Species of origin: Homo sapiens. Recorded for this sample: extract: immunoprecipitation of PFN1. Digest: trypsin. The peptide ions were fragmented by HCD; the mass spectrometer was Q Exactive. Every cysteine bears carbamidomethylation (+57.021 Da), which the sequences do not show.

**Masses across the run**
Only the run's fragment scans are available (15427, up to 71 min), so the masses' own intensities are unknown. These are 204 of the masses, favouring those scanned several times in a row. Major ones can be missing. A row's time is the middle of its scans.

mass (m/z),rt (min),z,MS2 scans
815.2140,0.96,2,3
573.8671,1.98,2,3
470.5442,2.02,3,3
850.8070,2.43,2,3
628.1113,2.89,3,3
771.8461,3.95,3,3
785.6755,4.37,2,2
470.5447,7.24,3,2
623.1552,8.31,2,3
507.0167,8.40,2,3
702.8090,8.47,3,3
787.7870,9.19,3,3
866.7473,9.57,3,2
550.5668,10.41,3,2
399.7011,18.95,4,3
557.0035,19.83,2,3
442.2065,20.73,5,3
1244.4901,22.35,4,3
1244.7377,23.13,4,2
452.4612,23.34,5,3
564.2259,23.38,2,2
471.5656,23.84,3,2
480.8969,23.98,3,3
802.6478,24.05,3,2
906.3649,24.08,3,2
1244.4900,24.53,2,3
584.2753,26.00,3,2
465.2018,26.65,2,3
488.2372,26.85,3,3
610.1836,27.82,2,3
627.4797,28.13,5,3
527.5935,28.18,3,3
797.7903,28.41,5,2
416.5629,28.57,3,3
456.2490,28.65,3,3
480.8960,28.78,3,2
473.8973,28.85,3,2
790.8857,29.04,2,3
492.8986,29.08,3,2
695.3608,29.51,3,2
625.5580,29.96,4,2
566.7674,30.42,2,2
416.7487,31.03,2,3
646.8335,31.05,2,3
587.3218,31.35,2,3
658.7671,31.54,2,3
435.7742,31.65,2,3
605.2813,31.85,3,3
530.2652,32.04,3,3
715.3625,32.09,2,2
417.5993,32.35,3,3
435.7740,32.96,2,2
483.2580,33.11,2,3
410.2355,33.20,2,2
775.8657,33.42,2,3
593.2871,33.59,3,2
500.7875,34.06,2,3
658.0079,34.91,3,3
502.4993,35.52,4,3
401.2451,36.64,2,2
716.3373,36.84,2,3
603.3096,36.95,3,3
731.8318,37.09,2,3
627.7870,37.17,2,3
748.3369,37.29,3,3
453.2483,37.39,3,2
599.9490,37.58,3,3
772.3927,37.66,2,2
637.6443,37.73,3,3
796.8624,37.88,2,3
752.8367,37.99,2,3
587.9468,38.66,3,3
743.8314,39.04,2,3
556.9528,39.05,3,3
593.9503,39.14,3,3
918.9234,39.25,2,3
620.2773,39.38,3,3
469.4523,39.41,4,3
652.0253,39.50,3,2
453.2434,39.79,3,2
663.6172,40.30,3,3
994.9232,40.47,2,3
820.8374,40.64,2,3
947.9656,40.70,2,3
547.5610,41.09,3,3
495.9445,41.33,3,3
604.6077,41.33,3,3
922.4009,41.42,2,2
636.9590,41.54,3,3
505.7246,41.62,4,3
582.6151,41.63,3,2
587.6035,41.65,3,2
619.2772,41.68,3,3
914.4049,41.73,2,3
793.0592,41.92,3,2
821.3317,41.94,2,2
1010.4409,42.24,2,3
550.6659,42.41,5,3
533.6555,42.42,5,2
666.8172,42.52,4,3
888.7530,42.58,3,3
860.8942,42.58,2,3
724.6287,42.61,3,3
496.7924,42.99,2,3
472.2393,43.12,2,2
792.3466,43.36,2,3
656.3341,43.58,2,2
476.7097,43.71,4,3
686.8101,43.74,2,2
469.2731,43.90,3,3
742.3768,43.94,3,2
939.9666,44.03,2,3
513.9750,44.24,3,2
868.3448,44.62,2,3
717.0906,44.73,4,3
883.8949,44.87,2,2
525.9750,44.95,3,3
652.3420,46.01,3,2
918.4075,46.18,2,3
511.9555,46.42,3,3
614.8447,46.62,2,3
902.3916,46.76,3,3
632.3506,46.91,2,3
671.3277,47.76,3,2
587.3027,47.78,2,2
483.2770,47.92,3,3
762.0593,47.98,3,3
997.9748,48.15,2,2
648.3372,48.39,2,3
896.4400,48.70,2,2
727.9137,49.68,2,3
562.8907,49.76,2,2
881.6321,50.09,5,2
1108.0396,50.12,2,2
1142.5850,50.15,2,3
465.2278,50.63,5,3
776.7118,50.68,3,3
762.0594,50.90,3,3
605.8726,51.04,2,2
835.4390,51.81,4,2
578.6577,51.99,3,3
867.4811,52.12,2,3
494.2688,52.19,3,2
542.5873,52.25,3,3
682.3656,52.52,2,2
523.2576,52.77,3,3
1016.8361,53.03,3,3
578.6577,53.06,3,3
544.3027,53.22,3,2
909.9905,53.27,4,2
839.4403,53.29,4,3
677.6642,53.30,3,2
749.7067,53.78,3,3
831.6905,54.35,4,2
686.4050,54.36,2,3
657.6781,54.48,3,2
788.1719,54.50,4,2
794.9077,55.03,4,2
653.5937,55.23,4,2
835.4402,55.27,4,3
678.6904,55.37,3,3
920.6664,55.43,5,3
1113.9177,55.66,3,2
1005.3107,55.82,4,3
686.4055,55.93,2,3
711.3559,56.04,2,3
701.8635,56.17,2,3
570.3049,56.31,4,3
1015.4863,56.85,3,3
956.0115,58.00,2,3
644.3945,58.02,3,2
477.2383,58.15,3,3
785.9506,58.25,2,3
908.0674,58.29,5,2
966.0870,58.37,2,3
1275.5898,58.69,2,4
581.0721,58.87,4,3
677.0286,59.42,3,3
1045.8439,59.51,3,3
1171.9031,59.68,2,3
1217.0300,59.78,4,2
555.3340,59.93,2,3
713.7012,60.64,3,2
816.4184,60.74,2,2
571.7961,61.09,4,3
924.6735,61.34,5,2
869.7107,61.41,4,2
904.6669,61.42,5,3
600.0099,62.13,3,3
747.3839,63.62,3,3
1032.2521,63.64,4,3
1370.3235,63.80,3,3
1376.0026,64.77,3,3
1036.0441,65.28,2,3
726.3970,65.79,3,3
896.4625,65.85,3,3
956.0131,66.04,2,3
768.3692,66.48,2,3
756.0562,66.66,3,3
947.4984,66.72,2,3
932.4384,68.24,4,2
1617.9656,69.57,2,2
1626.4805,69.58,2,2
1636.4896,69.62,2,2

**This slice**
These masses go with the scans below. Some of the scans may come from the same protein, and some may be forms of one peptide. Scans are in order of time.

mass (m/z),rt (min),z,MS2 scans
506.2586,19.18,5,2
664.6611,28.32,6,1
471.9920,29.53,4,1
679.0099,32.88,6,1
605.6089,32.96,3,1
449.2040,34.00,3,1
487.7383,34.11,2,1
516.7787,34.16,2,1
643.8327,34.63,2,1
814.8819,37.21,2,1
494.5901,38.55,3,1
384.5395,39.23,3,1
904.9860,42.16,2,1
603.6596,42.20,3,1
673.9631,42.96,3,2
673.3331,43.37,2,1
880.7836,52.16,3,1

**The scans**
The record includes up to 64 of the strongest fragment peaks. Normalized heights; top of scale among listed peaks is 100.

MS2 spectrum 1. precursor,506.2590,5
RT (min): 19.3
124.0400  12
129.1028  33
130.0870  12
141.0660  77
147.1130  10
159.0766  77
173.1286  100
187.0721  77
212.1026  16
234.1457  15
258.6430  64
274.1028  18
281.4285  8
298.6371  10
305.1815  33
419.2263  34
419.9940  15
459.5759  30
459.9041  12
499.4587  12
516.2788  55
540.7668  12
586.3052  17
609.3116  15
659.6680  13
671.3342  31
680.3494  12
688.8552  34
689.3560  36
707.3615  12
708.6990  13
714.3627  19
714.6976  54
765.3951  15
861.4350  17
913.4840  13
Peptide matches: {"GESLGIKHEEAPGHRPTTNPNASK": 0.90}
Protein: Cysteine and glycine-rich protein 1 (CSRP1, P21291)
Fragment matches: 147.1130 -> y1, 234.1457 -> y2, 305.1815 -> y3, 419.2263 -> y4, 516.2788 -> y5, 258.6430 -> y5²⁺, 688.8552 -> y13²⁺, 459.5759 -> y13³⁺, 714.3627 -> y20³⁺, 187.0721 -> b2, 274.1028 -> b3, 540.7668 -> b10²⁺, 671.3342 -> b19³⁺, 765.3951 -> b22³⁺, 129.1028 -> y1-H2O, 130.0870 -> y1-NH3, 680.3494 -> y13-NH3²⁺, 159.0766 -> a2, 212.1026 -> int NP, 689.3560 -> y13²⁺ M+1

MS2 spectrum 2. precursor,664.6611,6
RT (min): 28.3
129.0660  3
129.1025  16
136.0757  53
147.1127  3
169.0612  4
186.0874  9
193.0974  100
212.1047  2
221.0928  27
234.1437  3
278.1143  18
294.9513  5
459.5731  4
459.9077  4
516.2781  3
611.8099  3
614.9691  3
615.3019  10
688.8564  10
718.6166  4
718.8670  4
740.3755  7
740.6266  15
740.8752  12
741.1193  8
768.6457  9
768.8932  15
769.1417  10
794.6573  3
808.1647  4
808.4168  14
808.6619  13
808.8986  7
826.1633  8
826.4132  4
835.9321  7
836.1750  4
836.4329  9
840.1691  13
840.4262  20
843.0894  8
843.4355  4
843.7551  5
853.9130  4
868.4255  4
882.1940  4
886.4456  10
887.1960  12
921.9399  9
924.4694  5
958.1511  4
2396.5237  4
Against scan 1, the neutral mass is about 1455.66 Da heavier. The peaks in common include that scan's y1, y2, y5, y13²⁺ and y13³⁺.
Peptide matches: {"GYGYGQGAGTLSTDKGESLGIKHEEAPGHRPTTNPNASK": 0.90}
Protein: Cysteine and glycine-rich protein 1 (CSRP1, P21291)
Fragment matches: 147.1127 -> y1, 234.1437 -> y2, 516.2781 -> y5, 611.8099 -> y11²⁺, 688.8564 -> y13²⁺, 459.5731 -> y13³⁺, 614.9691 -> y17³⁺, 843.0894 -> y24³⁺, 221.0928 -> b2, 278.1143 -> b3, 921.9399 -> b19²⁺, 129.1025 -> y1-H2O, 193.0974 -> a2, 129.0660 -> int GA, 186.0874 -> int GQ, 212.1047 -> int NP, 136.0757 -> Imm-Y, 459.9077 -> y13³⁺ M+1

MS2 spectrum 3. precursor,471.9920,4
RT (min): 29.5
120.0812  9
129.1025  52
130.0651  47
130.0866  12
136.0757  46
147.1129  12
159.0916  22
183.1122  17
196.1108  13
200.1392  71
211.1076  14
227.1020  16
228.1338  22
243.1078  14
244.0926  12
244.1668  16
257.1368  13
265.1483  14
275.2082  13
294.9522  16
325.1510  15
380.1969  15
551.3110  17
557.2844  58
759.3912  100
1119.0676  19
Peptide matches: {"KNQWVNLNEPEEEKK": 0.90}
Protein: Protein transport protein Sec16A (SEC16A, O15027)
Fragment matches: 147.1129 -> y1, 275.2082 -> y2, 759.3912 -> y6, 380.1969 -> y6²⁺, 557.2844 -> b4, 129.1025 -> y1-H2O, 130.0866 -> y1-NH3, 159.0916 -> Imm-W

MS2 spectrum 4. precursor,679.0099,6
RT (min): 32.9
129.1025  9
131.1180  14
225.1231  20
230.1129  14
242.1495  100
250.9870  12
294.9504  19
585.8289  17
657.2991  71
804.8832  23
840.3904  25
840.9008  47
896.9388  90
Peptide matches: {"IQLQIQETLQRQYSHHSSVQDAVSQLDSELMDITK": 0.60, "anything else": 0.40}
Protein: Nuclear pore complex protein Nup155 (NUP155, O75694), if the peptide is right
Fragment matches: 896.9388 -> y16²⁺, 242.1495 -> b2, 129.1025 -> y1-H2O, 225.1231 -> b2-NH3

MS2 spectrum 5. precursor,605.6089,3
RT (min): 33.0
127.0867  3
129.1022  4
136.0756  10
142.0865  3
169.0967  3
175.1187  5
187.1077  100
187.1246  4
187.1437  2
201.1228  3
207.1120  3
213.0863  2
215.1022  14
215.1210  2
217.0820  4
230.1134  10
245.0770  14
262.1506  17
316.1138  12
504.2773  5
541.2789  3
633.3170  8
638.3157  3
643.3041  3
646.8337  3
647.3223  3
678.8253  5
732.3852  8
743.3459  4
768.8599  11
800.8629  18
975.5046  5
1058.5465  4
Peptide matches: {"DVDEAYM[Oxidation]N[Deamidated]KVELESR": 0.99}
Protein: Keratin, type II cytoskeletal 8 (KRT8, P05787) (or a close relative)
Fragment matches: 175.1187 -> y1, 262.1506 -> y2, 504.2773 -> y4, 633.3170 -> y5, 732.3852 -> y6, 975.5046 -> y8, 643.3041 -> y10²⁺, 678.8253 -> y11²⁺, 743.3459 -> y12²⁺, 800.8629 -> y13²⁺, 215.1022 -> b2, 1058.5465 -> y9-CH4SO, 768.8599 -> y13-CH4SO²⁺, 187.1077 -> a2, 217.0820 -> int ES, 245.0770 -> int DE, 316.1138 -> int DEA, 136.0756 -> Imm-Y

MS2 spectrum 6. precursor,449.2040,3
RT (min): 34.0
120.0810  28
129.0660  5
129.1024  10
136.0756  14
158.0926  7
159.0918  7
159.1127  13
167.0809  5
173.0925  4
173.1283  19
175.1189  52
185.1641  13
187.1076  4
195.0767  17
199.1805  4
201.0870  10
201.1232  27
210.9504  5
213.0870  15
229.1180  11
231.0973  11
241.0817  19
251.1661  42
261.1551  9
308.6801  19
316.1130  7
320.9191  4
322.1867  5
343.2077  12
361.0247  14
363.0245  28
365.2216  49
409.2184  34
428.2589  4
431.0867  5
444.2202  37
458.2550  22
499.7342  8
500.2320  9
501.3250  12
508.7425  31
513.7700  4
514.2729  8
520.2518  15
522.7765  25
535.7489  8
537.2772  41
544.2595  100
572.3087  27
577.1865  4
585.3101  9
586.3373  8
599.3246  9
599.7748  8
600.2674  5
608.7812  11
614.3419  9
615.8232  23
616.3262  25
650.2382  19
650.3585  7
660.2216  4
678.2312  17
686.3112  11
Peptide matches: {"EEAENTLQSFR with a sodium ion in place of a proton (+21.982 Da); the site is not settled": 0.90}
Protein: Vimentin (VIM, P08670)
Fragment matches: 175.1189 -> y1, 322.1867 -> y2, 409.2184 -> y3, 537.2772 -> y4, 650.3585 -> y5, 508.7425 -> y8²⁺, 544.2595 -> y9²⁺, 608.7812 -> y10²⁺, 158.0926 -> y1-NH3, 520.2518 -> y4-NH3, 499.7342 -> y8-H2O²⁺, 500.2320 -> y8-NH3²⁺, 535.7489 -> y9-NH3²⁺, 599.7748 -> y10-H2O²⁺, 600.2674 -> y10-NH3²⁺, 241.0817 -> b2-H2O, 577.1865 -> b5-H2O, 678.2312 -> b6-H2O, 231.0973 -> a2, 173.0925 -> int EA-CO, 201.0870 -> int EA, 120.0810 -> Imm-F

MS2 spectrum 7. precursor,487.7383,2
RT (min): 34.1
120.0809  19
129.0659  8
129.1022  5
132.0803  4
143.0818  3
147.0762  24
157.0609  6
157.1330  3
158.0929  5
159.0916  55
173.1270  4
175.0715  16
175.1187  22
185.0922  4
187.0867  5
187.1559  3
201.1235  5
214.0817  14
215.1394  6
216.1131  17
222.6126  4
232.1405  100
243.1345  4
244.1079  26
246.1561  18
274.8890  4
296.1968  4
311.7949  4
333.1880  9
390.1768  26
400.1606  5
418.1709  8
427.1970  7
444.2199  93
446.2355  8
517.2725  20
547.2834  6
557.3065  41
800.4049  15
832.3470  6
Peptide matches: {"SSGWIPDGR": 0.99}
Protein: Sodium channel modifier 1 (SCNM1, Q9BWG6)
Fragment matches: 175.1187 -> y1, 232.1405 -> y2, 444.2199 -> y4, 222.6126 -> y4²⁺, 557.3065 -> y5, 800.4049 -> y7, 175.0715 -> b2, 418.1709 -> b4, 158.0929 -> y1-NH3, 427.1970 -> y4-NH3, 157.0609 -> b2-H2O, 214.0817 -> b3-H2O, 400.1606 -> b4-H2O, 147.0762 -> a2, 390.1768 -> a4, 216.1131 -> int GW-CO, 244.1079 -> int GW, 159.0916 -> Imm-W

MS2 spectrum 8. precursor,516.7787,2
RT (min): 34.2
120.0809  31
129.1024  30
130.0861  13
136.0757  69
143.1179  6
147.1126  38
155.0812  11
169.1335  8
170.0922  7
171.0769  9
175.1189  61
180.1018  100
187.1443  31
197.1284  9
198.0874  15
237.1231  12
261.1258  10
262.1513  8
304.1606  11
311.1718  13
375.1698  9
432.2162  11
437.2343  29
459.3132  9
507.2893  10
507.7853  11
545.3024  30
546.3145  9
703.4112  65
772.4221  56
Peptide matches: {"LM[Oxidation]NLLQER": 0.99}
Protein: Cytospin-B (SPECC1, Q5M775)
Fragment matches: 175.1189 -> y1, 304.1606 -> y2, 432.2162 -> y3, 545.3024 -> y4, 772.4221 -> y6, 261.1258 -> b2, 375.1698 -> b3, 197.1284 -> b2-CH4SO, 311.1718 -> b3-CH4SO

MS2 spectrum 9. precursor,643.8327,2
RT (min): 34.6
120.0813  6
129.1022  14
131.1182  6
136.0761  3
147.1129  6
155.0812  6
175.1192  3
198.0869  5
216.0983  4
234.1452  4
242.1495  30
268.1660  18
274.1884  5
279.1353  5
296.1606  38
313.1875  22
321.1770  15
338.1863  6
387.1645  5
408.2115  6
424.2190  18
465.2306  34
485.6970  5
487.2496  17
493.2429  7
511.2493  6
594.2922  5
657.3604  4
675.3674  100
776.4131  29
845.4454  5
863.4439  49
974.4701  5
Peptide matches: {"[Gln->pyro-Glu]-QALQSTPLGSSSK": 0.99}
Protein: Protein transport protein Sec16A (SEC16A, O15027)
Fragment matches: 147.1129 -> y1, 234.1452 -> y2, 321.1770 -> y3, 408.2115 -> y4, 465.2306 -> y5, 675.3674 -> y7, 338.1863 -> y7²⁺, 776.4131 -> y8, 863.4439 -> y9, 296.1606 -> b3, 424.2190 -> b4, 511.2493 -> b5, 129.1022 -> y1-H2O, 657.3604 -> y7-H2O, 974.4701 -> y10-NH3, 487.2496 -> y10-H2O²⁺, 279.1353 -> b3-NH3, 493.2429 -> b5-H2O, 594.2922 -> b6-H2O, 155.0812 -> a2, 268.1660 -> a3, 198.0869 -> int QS-H2O, 216.0983 -> int QS, 242.1495 -> int LQ, 313.1875 -> int ALQ

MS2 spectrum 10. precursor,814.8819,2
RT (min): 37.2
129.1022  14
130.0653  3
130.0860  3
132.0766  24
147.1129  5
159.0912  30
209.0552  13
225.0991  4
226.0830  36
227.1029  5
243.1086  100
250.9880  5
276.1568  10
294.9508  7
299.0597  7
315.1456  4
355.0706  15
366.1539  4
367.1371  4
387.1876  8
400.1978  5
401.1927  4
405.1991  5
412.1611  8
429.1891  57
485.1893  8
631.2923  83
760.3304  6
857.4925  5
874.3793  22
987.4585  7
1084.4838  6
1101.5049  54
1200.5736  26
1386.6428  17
Peptide matches: {"NQWVNLNEPEEEK": 0.99}
Protein: Protein transport protein Sec16A (SEC16A, O15027)
Fragment matches: 147.1129 -> y1, 276.1568 -> y2, 405.1991 -> y3, 631.2923 -> y5, 760.3304 -> y6, 874.3793 -> y7, 987.4585 -> y8, 1101.5049 -> y9, 1200.5736 -> y10, 1386.6428 -> y11, 243.1086 -> b2, 429.1891 -> b3, 129.1022 -> y1-H2O, 130.0860 -> y1-NH3, 387.1876 -> y3-H2O, 1084.4838 -> y9-NH3, 225.0991 -> b2-H2O, 226.0830 -> b2-NH3, 412.1611 -> b3-NH3, 401.1927 -> a3, 227.1029 -> int EP, 315.1456 -> int QW, 400.1978 -> int WVN, 485.1893 -> int EPEE, 159.0912 -> Imm-W

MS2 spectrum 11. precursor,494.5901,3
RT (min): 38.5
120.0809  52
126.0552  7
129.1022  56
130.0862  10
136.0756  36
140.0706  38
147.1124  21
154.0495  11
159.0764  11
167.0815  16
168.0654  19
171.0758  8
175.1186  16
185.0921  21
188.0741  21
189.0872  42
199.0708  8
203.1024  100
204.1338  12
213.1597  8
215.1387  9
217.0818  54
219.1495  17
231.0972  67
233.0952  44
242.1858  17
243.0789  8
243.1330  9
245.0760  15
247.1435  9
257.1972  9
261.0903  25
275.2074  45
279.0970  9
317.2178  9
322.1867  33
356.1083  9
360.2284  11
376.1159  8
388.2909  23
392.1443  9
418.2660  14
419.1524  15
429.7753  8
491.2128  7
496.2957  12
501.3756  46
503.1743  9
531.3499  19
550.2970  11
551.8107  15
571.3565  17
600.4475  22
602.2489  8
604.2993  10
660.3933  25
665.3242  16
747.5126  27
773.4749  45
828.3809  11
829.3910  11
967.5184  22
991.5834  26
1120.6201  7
Peptide matches: {"TEMEN[Deamidated]EFVLIKK": 0.98}
Protein: Keratin, type II cytoskeletal 8 (KRT8, P05787) (or a close relative)
Fragment matches: 147.1124 -> y1, 275.2074 -> y2, 388.2909 -> y3, 501.3756 -> y4, 600.4475 -> y5, 747.5126 -> y6, 991.5834 -> y8, 496.2957 -> y8²⁺, 1120.6201 -> y9, 231.0972 -> b2, 129.1022 -> y1-H2O, 130.0862 -> y1-NH3, 257.1972 -> y2-H2O, 429.7753 -> y7-H2O²⁺, 551.8107 -> y9-H2O²⁺, 203.1024 -> a2, 360.2284 -> int FVL, 376.1159 -> int MEN[Deamidated], 392.1443 -> int N[Deamidated]EF, 491.2128 -> int N[Deamidated]EFV, 120.0809 -> Imm-F

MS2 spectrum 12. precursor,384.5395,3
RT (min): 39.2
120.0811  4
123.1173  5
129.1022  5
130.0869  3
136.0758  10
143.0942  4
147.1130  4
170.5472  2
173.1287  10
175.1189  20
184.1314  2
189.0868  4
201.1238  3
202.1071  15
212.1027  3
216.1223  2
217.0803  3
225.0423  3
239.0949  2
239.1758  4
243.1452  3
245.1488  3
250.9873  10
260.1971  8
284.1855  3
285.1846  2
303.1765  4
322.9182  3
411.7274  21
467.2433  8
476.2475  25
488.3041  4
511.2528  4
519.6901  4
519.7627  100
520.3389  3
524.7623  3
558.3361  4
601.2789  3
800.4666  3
Peptide matches: {"LSELEAALQR plus a sodium ion in place of a proton (+21.982 Da), site not determined": 0.90}
Protein: Keratin, type II cytoskeletal 8 (KRT8, P05787) (or a close relative)
Fragment matches: 175.1189 -> y1, 303.1765 -> y2, 558.3361 -> y5, 411.7274 -> y7²⁺, 476.2475 -> y8²⁺, 519.7627 -> y9²⁺, 201.1238 -> b2, 467.2433 -> y8-H2O²⁺, 511.2528 -> y9-NH3²⁺, 173.1287 -> a2, 189.0868 -> int SE-CO, 217.0803 -> int SE

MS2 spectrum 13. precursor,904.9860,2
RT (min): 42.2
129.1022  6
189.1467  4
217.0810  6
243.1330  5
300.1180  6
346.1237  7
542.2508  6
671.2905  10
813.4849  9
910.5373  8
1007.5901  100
Peptide matches: {"ETSEELLPPPVQTQIK": 0.60, "anything else": 0.40}
Protein: NADH dehydrogenase [ubiquinone] 1 alpha subcomplex assembly factor 2 (NDUFAF2, Q8N183), if the peptide is right
Fragment matches: 813.4849 -> y7, 910.5373 -> y8, 1007.5901 -> y9, 129.1022 -> y1-H2O, 300.1180 -> b3-H2O, 671.2905 -> b6-H2O, 217.0810 -> int SE, 243.1330 -> int EL, 346.1237 -> int SEE

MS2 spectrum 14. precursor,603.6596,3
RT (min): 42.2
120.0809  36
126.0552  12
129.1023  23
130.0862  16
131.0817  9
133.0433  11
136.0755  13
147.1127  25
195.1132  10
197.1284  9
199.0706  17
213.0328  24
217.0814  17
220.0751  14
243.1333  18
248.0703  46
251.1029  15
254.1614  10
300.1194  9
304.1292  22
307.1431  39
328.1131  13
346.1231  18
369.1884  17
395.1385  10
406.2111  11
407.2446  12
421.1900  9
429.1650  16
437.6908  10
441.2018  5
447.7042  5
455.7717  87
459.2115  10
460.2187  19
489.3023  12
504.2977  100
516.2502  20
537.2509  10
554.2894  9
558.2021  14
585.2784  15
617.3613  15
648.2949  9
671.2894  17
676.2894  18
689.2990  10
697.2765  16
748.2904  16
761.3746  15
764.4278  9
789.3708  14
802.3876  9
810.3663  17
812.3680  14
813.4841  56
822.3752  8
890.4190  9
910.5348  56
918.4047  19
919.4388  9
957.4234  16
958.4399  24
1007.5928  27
Peptide matches: {"ETSEELLPPPVQTQIK": 0.90}
Protein: NADH dehydrogenase [ubiquinone] 1 alpha subcomplex assembly factor 2 (NDUFAF2, Q8N183)
Fragment matches: 147.1127 -> y1, 489.3023 -> y4, 617.3613 -> y5, 813.4841 -> y7, 407.2446 -> y7²⁺, 910.5348 -> y8, 455.7717 -> y8²⁺, 1007.5928 -> y9, 504.2977 -> y9²⁺, 689.2990 -> b6, 802.3876 -> b7, 129.1023 -> y1-H2O, 130.0862 -> y1-NH3, 300.1194 -> b3-H2O, 429.1650 -> b4-H2O, 558.2021 -> b5-H2O, 671.2894 -> b6-H2O, 328.1131 -> int SEE-H2O, 346.1231 -> int SEE, 459.2115 -> int SEEL, 554.2894 -> int PVQTQ

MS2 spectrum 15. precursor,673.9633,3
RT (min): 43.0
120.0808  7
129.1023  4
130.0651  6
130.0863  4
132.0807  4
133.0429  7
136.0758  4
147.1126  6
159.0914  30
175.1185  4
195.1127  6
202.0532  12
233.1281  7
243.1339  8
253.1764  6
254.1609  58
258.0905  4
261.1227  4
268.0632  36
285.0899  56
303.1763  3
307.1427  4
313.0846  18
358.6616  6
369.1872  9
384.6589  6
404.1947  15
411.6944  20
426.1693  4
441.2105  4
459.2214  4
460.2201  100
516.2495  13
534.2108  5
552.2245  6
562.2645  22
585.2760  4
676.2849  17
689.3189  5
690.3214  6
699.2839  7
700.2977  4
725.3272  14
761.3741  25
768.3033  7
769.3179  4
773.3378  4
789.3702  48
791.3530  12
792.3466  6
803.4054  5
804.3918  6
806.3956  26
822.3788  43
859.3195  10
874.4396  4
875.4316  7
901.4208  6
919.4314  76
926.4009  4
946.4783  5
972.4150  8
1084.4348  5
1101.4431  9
Peptide matches: no confident match

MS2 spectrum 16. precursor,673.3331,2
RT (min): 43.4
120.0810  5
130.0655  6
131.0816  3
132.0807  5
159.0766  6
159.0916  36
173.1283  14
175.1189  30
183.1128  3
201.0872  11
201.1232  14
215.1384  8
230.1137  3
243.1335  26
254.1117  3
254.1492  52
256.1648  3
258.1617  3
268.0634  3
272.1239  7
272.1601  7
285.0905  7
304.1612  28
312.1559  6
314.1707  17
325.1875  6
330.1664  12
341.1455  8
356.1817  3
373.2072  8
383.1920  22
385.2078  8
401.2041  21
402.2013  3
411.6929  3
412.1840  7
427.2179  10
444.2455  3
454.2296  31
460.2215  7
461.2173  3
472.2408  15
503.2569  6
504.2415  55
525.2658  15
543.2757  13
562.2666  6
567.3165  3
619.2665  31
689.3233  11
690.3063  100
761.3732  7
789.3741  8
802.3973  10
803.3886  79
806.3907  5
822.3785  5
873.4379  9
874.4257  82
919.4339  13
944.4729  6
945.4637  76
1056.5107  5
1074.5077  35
Peptide matches: {"ASLEAAIADAEQ[Deamidated]R": 0.99}
Protein: Keratin, type II cytoskeletal 8 (KRT8, P05787) (or a close relative)
Fragment matches: 175.1189 -> y1, 304.1612 -> y2, 504.2415 -> y4, 619.2665 -> y5, 690.3063 -> y6, 803.3886 -> y7, 402.2013 -> y7²⁺, 874.4257 -> y8, 945.4637 -> y9, 1074.5077 -> y10, 159.0766 -> b2, 272.1601 -> b3, 401.2041 -> b4, 472.2408 -> b5, 543.2757 -> b6, 254.1492 -> b3-H2O, 383.1920 -> b4-H2O, 454.2296 -> b5-H2O, 525.2658 -> b6-H2O, 131.0816 -> a2, 373.2072 -> a4, 444.2455 -> a5, 173.1283 -> int SL-CO, 183.1128 -> int SL-H2O, 201.0872 -> int EA, 201.1232 -> int SL, 215.1384 -> int LE-CO, 243.1335 -> int LE, 254.1117 -> int EAA-H2O, 256.1648 -> int AAI, 272.1239 -> int EAA, 312.1559 -> int SLE-H2O, 314.1707 -> int LEA, 330.1664 -> int SLE, 385.2078 -> int LEAA

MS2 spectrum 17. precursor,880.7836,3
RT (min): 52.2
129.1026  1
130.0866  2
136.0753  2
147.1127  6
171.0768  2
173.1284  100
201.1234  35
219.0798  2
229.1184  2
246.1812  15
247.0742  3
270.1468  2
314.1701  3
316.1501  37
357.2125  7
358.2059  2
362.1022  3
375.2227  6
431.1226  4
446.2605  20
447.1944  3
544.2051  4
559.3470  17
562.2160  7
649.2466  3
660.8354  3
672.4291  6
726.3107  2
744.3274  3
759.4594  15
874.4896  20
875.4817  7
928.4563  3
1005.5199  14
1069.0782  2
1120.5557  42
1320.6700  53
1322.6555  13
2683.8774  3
Peptide matches: not identified

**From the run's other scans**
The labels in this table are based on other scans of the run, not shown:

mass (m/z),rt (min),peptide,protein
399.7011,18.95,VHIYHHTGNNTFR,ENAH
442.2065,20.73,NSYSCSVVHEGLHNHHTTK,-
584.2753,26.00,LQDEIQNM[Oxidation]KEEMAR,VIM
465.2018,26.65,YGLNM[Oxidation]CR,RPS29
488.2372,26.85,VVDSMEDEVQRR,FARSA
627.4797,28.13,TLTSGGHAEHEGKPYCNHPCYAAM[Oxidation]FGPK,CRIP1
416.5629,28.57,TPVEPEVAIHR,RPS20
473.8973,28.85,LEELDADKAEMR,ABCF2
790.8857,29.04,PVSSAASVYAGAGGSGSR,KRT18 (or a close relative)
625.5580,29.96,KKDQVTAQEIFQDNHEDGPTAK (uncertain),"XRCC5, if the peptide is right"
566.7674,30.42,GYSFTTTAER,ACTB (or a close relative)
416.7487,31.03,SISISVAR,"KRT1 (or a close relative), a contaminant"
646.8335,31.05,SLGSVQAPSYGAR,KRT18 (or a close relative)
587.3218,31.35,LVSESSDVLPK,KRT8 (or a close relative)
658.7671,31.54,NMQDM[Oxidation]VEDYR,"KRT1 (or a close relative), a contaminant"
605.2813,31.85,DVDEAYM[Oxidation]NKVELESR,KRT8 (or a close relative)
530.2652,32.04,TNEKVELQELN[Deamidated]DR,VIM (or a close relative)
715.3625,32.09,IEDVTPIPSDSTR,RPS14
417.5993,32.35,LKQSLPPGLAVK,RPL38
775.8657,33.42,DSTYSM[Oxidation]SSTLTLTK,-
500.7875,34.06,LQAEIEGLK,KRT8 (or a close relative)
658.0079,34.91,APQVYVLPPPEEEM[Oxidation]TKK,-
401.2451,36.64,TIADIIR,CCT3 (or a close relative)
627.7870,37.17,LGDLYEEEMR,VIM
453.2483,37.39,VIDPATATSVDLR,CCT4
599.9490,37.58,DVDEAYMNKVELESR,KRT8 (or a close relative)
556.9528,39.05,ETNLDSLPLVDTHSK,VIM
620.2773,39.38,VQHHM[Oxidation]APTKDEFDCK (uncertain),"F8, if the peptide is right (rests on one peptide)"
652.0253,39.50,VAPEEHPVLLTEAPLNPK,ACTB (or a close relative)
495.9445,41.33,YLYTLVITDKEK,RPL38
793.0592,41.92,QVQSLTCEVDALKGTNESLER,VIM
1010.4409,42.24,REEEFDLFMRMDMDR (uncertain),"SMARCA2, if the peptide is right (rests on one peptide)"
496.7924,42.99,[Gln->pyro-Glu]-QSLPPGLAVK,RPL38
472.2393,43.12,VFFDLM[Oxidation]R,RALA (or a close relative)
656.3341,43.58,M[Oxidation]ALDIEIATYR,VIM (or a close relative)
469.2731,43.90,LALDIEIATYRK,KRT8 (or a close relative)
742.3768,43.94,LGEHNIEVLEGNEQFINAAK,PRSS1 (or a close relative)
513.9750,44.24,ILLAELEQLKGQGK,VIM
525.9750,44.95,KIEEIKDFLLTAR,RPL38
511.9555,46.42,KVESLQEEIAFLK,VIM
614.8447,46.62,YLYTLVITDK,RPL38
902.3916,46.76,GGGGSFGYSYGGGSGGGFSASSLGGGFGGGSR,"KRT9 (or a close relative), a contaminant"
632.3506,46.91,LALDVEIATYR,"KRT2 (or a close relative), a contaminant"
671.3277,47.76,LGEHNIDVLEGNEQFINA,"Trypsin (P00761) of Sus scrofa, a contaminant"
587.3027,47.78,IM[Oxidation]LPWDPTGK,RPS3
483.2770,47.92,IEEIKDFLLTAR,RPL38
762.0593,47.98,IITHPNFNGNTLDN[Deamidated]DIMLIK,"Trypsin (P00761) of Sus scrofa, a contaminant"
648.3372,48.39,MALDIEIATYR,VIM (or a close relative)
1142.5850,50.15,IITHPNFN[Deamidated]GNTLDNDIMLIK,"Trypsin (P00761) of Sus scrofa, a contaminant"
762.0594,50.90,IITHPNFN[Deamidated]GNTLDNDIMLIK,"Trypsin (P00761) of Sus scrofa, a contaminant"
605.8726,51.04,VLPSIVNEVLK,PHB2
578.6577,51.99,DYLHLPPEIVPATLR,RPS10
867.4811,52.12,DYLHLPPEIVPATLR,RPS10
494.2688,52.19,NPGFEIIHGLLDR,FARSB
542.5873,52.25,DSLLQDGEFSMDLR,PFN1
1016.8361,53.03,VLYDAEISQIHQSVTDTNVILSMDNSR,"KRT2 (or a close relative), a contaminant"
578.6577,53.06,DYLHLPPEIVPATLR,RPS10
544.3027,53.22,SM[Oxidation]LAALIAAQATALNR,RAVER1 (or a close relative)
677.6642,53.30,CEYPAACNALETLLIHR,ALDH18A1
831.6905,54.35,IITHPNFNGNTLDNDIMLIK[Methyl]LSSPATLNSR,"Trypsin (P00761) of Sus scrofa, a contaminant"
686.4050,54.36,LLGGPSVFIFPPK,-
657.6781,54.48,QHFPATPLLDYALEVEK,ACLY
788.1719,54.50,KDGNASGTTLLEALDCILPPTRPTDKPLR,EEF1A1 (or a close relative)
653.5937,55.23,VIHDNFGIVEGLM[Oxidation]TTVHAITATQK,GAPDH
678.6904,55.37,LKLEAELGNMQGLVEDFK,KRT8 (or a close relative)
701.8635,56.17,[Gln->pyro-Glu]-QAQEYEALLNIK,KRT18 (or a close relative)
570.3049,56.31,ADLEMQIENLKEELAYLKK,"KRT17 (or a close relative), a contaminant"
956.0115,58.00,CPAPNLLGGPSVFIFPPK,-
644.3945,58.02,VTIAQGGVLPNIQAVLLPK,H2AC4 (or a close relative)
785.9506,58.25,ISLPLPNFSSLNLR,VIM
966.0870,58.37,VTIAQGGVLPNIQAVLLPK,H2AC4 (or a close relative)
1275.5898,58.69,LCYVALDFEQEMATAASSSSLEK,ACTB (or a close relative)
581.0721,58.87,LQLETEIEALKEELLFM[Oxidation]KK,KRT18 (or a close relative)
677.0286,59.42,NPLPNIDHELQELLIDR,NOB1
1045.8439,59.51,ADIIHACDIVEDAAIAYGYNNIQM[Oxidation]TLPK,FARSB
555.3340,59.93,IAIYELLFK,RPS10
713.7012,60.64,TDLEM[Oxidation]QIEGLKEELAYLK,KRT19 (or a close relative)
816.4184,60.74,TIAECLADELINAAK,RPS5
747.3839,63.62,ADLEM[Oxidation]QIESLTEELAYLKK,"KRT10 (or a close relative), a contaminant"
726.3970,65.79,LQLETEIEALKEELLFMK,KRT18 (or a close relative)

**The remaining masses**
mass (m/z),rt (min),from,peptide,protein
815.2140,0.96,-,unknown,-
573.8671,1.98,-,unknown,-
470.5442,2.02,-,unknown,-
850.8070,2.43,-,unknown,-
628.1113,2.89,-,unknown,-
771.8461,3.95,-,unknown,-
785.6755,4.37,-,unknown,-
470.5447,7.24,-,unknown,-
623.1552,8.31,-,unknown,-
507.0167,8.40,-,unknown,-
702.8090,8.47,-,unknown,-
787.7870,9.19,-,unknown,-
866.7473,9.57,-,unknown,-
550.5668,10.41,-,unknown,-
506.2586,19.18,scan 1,GESLGIKHEEAPGHRPTTNPNASK,CSRP1
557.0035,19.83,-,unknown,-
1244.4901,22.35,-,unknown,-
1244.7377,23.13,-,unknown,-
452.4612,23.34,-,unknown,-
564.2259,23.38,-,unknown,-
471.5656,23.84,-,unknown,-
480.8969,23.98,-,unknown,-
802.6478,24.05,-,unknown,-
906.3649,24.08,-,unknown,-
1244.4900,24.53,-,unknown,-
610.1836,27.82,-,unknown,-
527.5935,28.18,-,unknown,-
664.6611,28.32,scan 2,GYGYGQGAGTLSTDKGESLGIKHEEAPGHRPTTNPNASK,CSRP1
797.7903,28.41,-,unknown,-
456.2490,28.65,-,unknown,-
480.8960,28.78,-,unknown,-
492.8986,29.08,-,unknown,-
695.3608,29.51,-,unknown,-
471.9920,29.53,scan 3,KNQWVNLNEPEEEKK,SEC16A
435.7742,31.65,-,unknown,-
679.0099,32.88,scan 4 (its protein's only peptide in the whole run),IQLQIQETLQRQYSHHSSVQDAVSQLDSELMDITK (uncertain),"NUP155, if the peptide is right (rests on one peptide)"
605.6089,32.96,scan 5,DVDEAYM[Oxidation]N[Deamidated]KVELESR,KRT8 (or a close relative)
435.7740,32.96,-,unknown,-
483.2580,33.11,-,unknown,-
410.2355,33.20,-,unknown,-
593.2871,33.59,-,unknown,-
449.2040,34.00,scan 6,EEAENTLQSFR with a sodium ion in place of a proton (+21.982 Da) (unlocalised),VIM
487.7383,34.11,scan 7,SSGWIPDGR,SCNM1
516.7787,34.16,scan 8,LM[Oxidation]NLLQER,SPECC1
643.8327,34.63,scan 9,[Gln->pyro-Glu]-QALQSTPLGSSSK,SEC16A
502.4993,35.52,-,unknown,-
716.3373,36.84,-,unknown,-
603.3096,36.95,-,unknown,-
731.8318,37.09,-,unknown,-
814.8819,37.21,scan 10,NQWVNLNEPEEEK,SEC16A
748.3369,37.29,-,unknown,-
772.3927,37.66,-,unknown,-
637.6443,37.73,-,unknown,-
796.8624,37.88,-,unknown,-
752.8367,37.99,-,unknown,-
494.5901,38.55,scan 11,TEMEN[Deamidated]EFVLIKK,KRT8 (or a close relative)
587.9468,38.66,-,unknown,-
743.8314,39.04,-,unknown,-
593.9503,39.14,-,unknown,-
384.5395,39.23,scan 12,"LSELEAALQR, carrying a sodium ion in place of a proton (+21.982 Da) at an undetermined site",KRT8 (or a close relative)
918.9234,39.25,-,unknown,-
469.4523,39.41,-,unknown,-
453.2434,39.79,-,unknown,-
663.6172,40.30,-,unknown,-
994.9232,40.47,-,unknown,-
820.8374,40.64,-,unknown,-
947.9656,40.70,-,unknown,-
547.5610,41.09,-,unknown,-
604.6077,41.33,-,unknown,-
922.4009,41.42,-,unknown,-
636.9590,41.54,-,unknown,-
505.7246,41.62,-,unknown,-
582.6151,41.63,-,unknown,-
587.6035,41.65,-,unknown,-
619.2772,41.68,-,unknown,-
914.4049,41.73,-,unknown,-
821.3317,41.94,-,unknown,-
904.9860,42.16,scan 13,ETSEELLPPPVQTQIK (uncertain),"NDUFAF2, if the peptide is right"
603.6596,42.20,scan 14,ETSEELLPPPVQTQIK,NDUFAF2
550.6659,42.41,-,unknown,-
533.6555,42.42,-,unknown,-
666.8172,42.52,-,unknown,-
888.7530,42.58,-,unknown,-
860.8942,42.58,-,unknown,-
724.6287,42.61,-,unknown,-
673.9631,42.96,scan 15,unknown,-
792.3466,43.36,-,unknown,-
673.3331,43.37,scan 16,ASLEAAIADAEQ[Deamidated]R,KRT8 (or a close relative)
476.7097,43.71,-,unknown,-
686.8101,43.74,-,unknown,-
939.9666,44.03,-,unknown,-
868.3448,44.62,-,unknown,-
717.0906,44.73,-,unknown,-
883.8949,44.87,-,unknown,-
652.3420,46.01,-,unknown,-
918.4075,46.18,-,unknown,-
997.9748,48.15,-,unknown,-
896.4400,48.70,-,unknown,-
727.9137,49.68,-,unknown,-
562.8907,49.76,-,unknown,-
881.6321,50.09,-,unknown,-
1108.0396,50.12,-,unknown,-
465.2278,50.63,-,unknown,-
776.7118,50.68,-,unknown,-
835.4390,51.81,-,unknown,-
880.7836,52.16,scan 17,unknown,-
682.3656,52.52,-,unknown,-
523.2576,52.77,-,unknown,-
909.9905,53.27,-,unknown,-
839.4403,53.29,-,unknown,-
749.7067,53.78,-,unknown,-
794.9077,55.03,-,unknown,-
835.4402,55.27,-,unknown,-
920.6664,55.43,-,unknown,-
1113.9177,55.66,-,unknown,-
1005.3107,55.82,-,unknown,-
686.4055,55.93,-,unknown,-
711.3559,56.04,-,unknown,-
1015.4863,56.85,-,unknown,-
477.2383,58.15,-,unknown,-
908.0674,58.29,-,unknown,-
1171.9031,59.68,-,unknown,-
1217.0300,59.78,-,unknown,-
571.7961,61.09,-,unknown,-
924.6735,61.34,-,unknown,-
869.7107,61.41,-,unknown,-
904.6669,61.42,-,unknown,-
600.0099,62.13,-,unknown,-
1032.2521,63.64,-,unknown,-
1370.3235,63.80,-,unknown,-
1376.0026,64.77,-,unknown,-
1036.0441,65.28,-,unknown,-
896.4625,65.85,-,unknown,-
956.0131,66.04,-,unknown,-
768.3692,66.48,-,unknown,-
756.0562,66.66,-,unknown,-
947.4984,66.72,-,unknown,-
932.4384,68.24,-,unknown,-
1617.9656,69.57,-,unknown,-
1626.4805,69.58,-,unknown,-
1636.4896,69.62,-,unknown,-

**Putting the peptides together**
- Scans 1 and 2: 2 peptides of Cysteine and glycine-rich protein 1 (CSRP1, P21291). These scans cover residues 70-108 of its 193 residues.
- Scans 3, 9 and 10: 3 peptides of Protein transport protein Sec16A (SEC16A, O15027). These scans cover residues 60-72 and 2137-2151 of its 2357 residues.
- Scans 5, 11, 12 and 16: 4 peptides of Keratin, type II cytoskeletal 8 (KRT8, P05787). These scans cover residues 187-213, 329-341 and 353-362 of its 483 residues.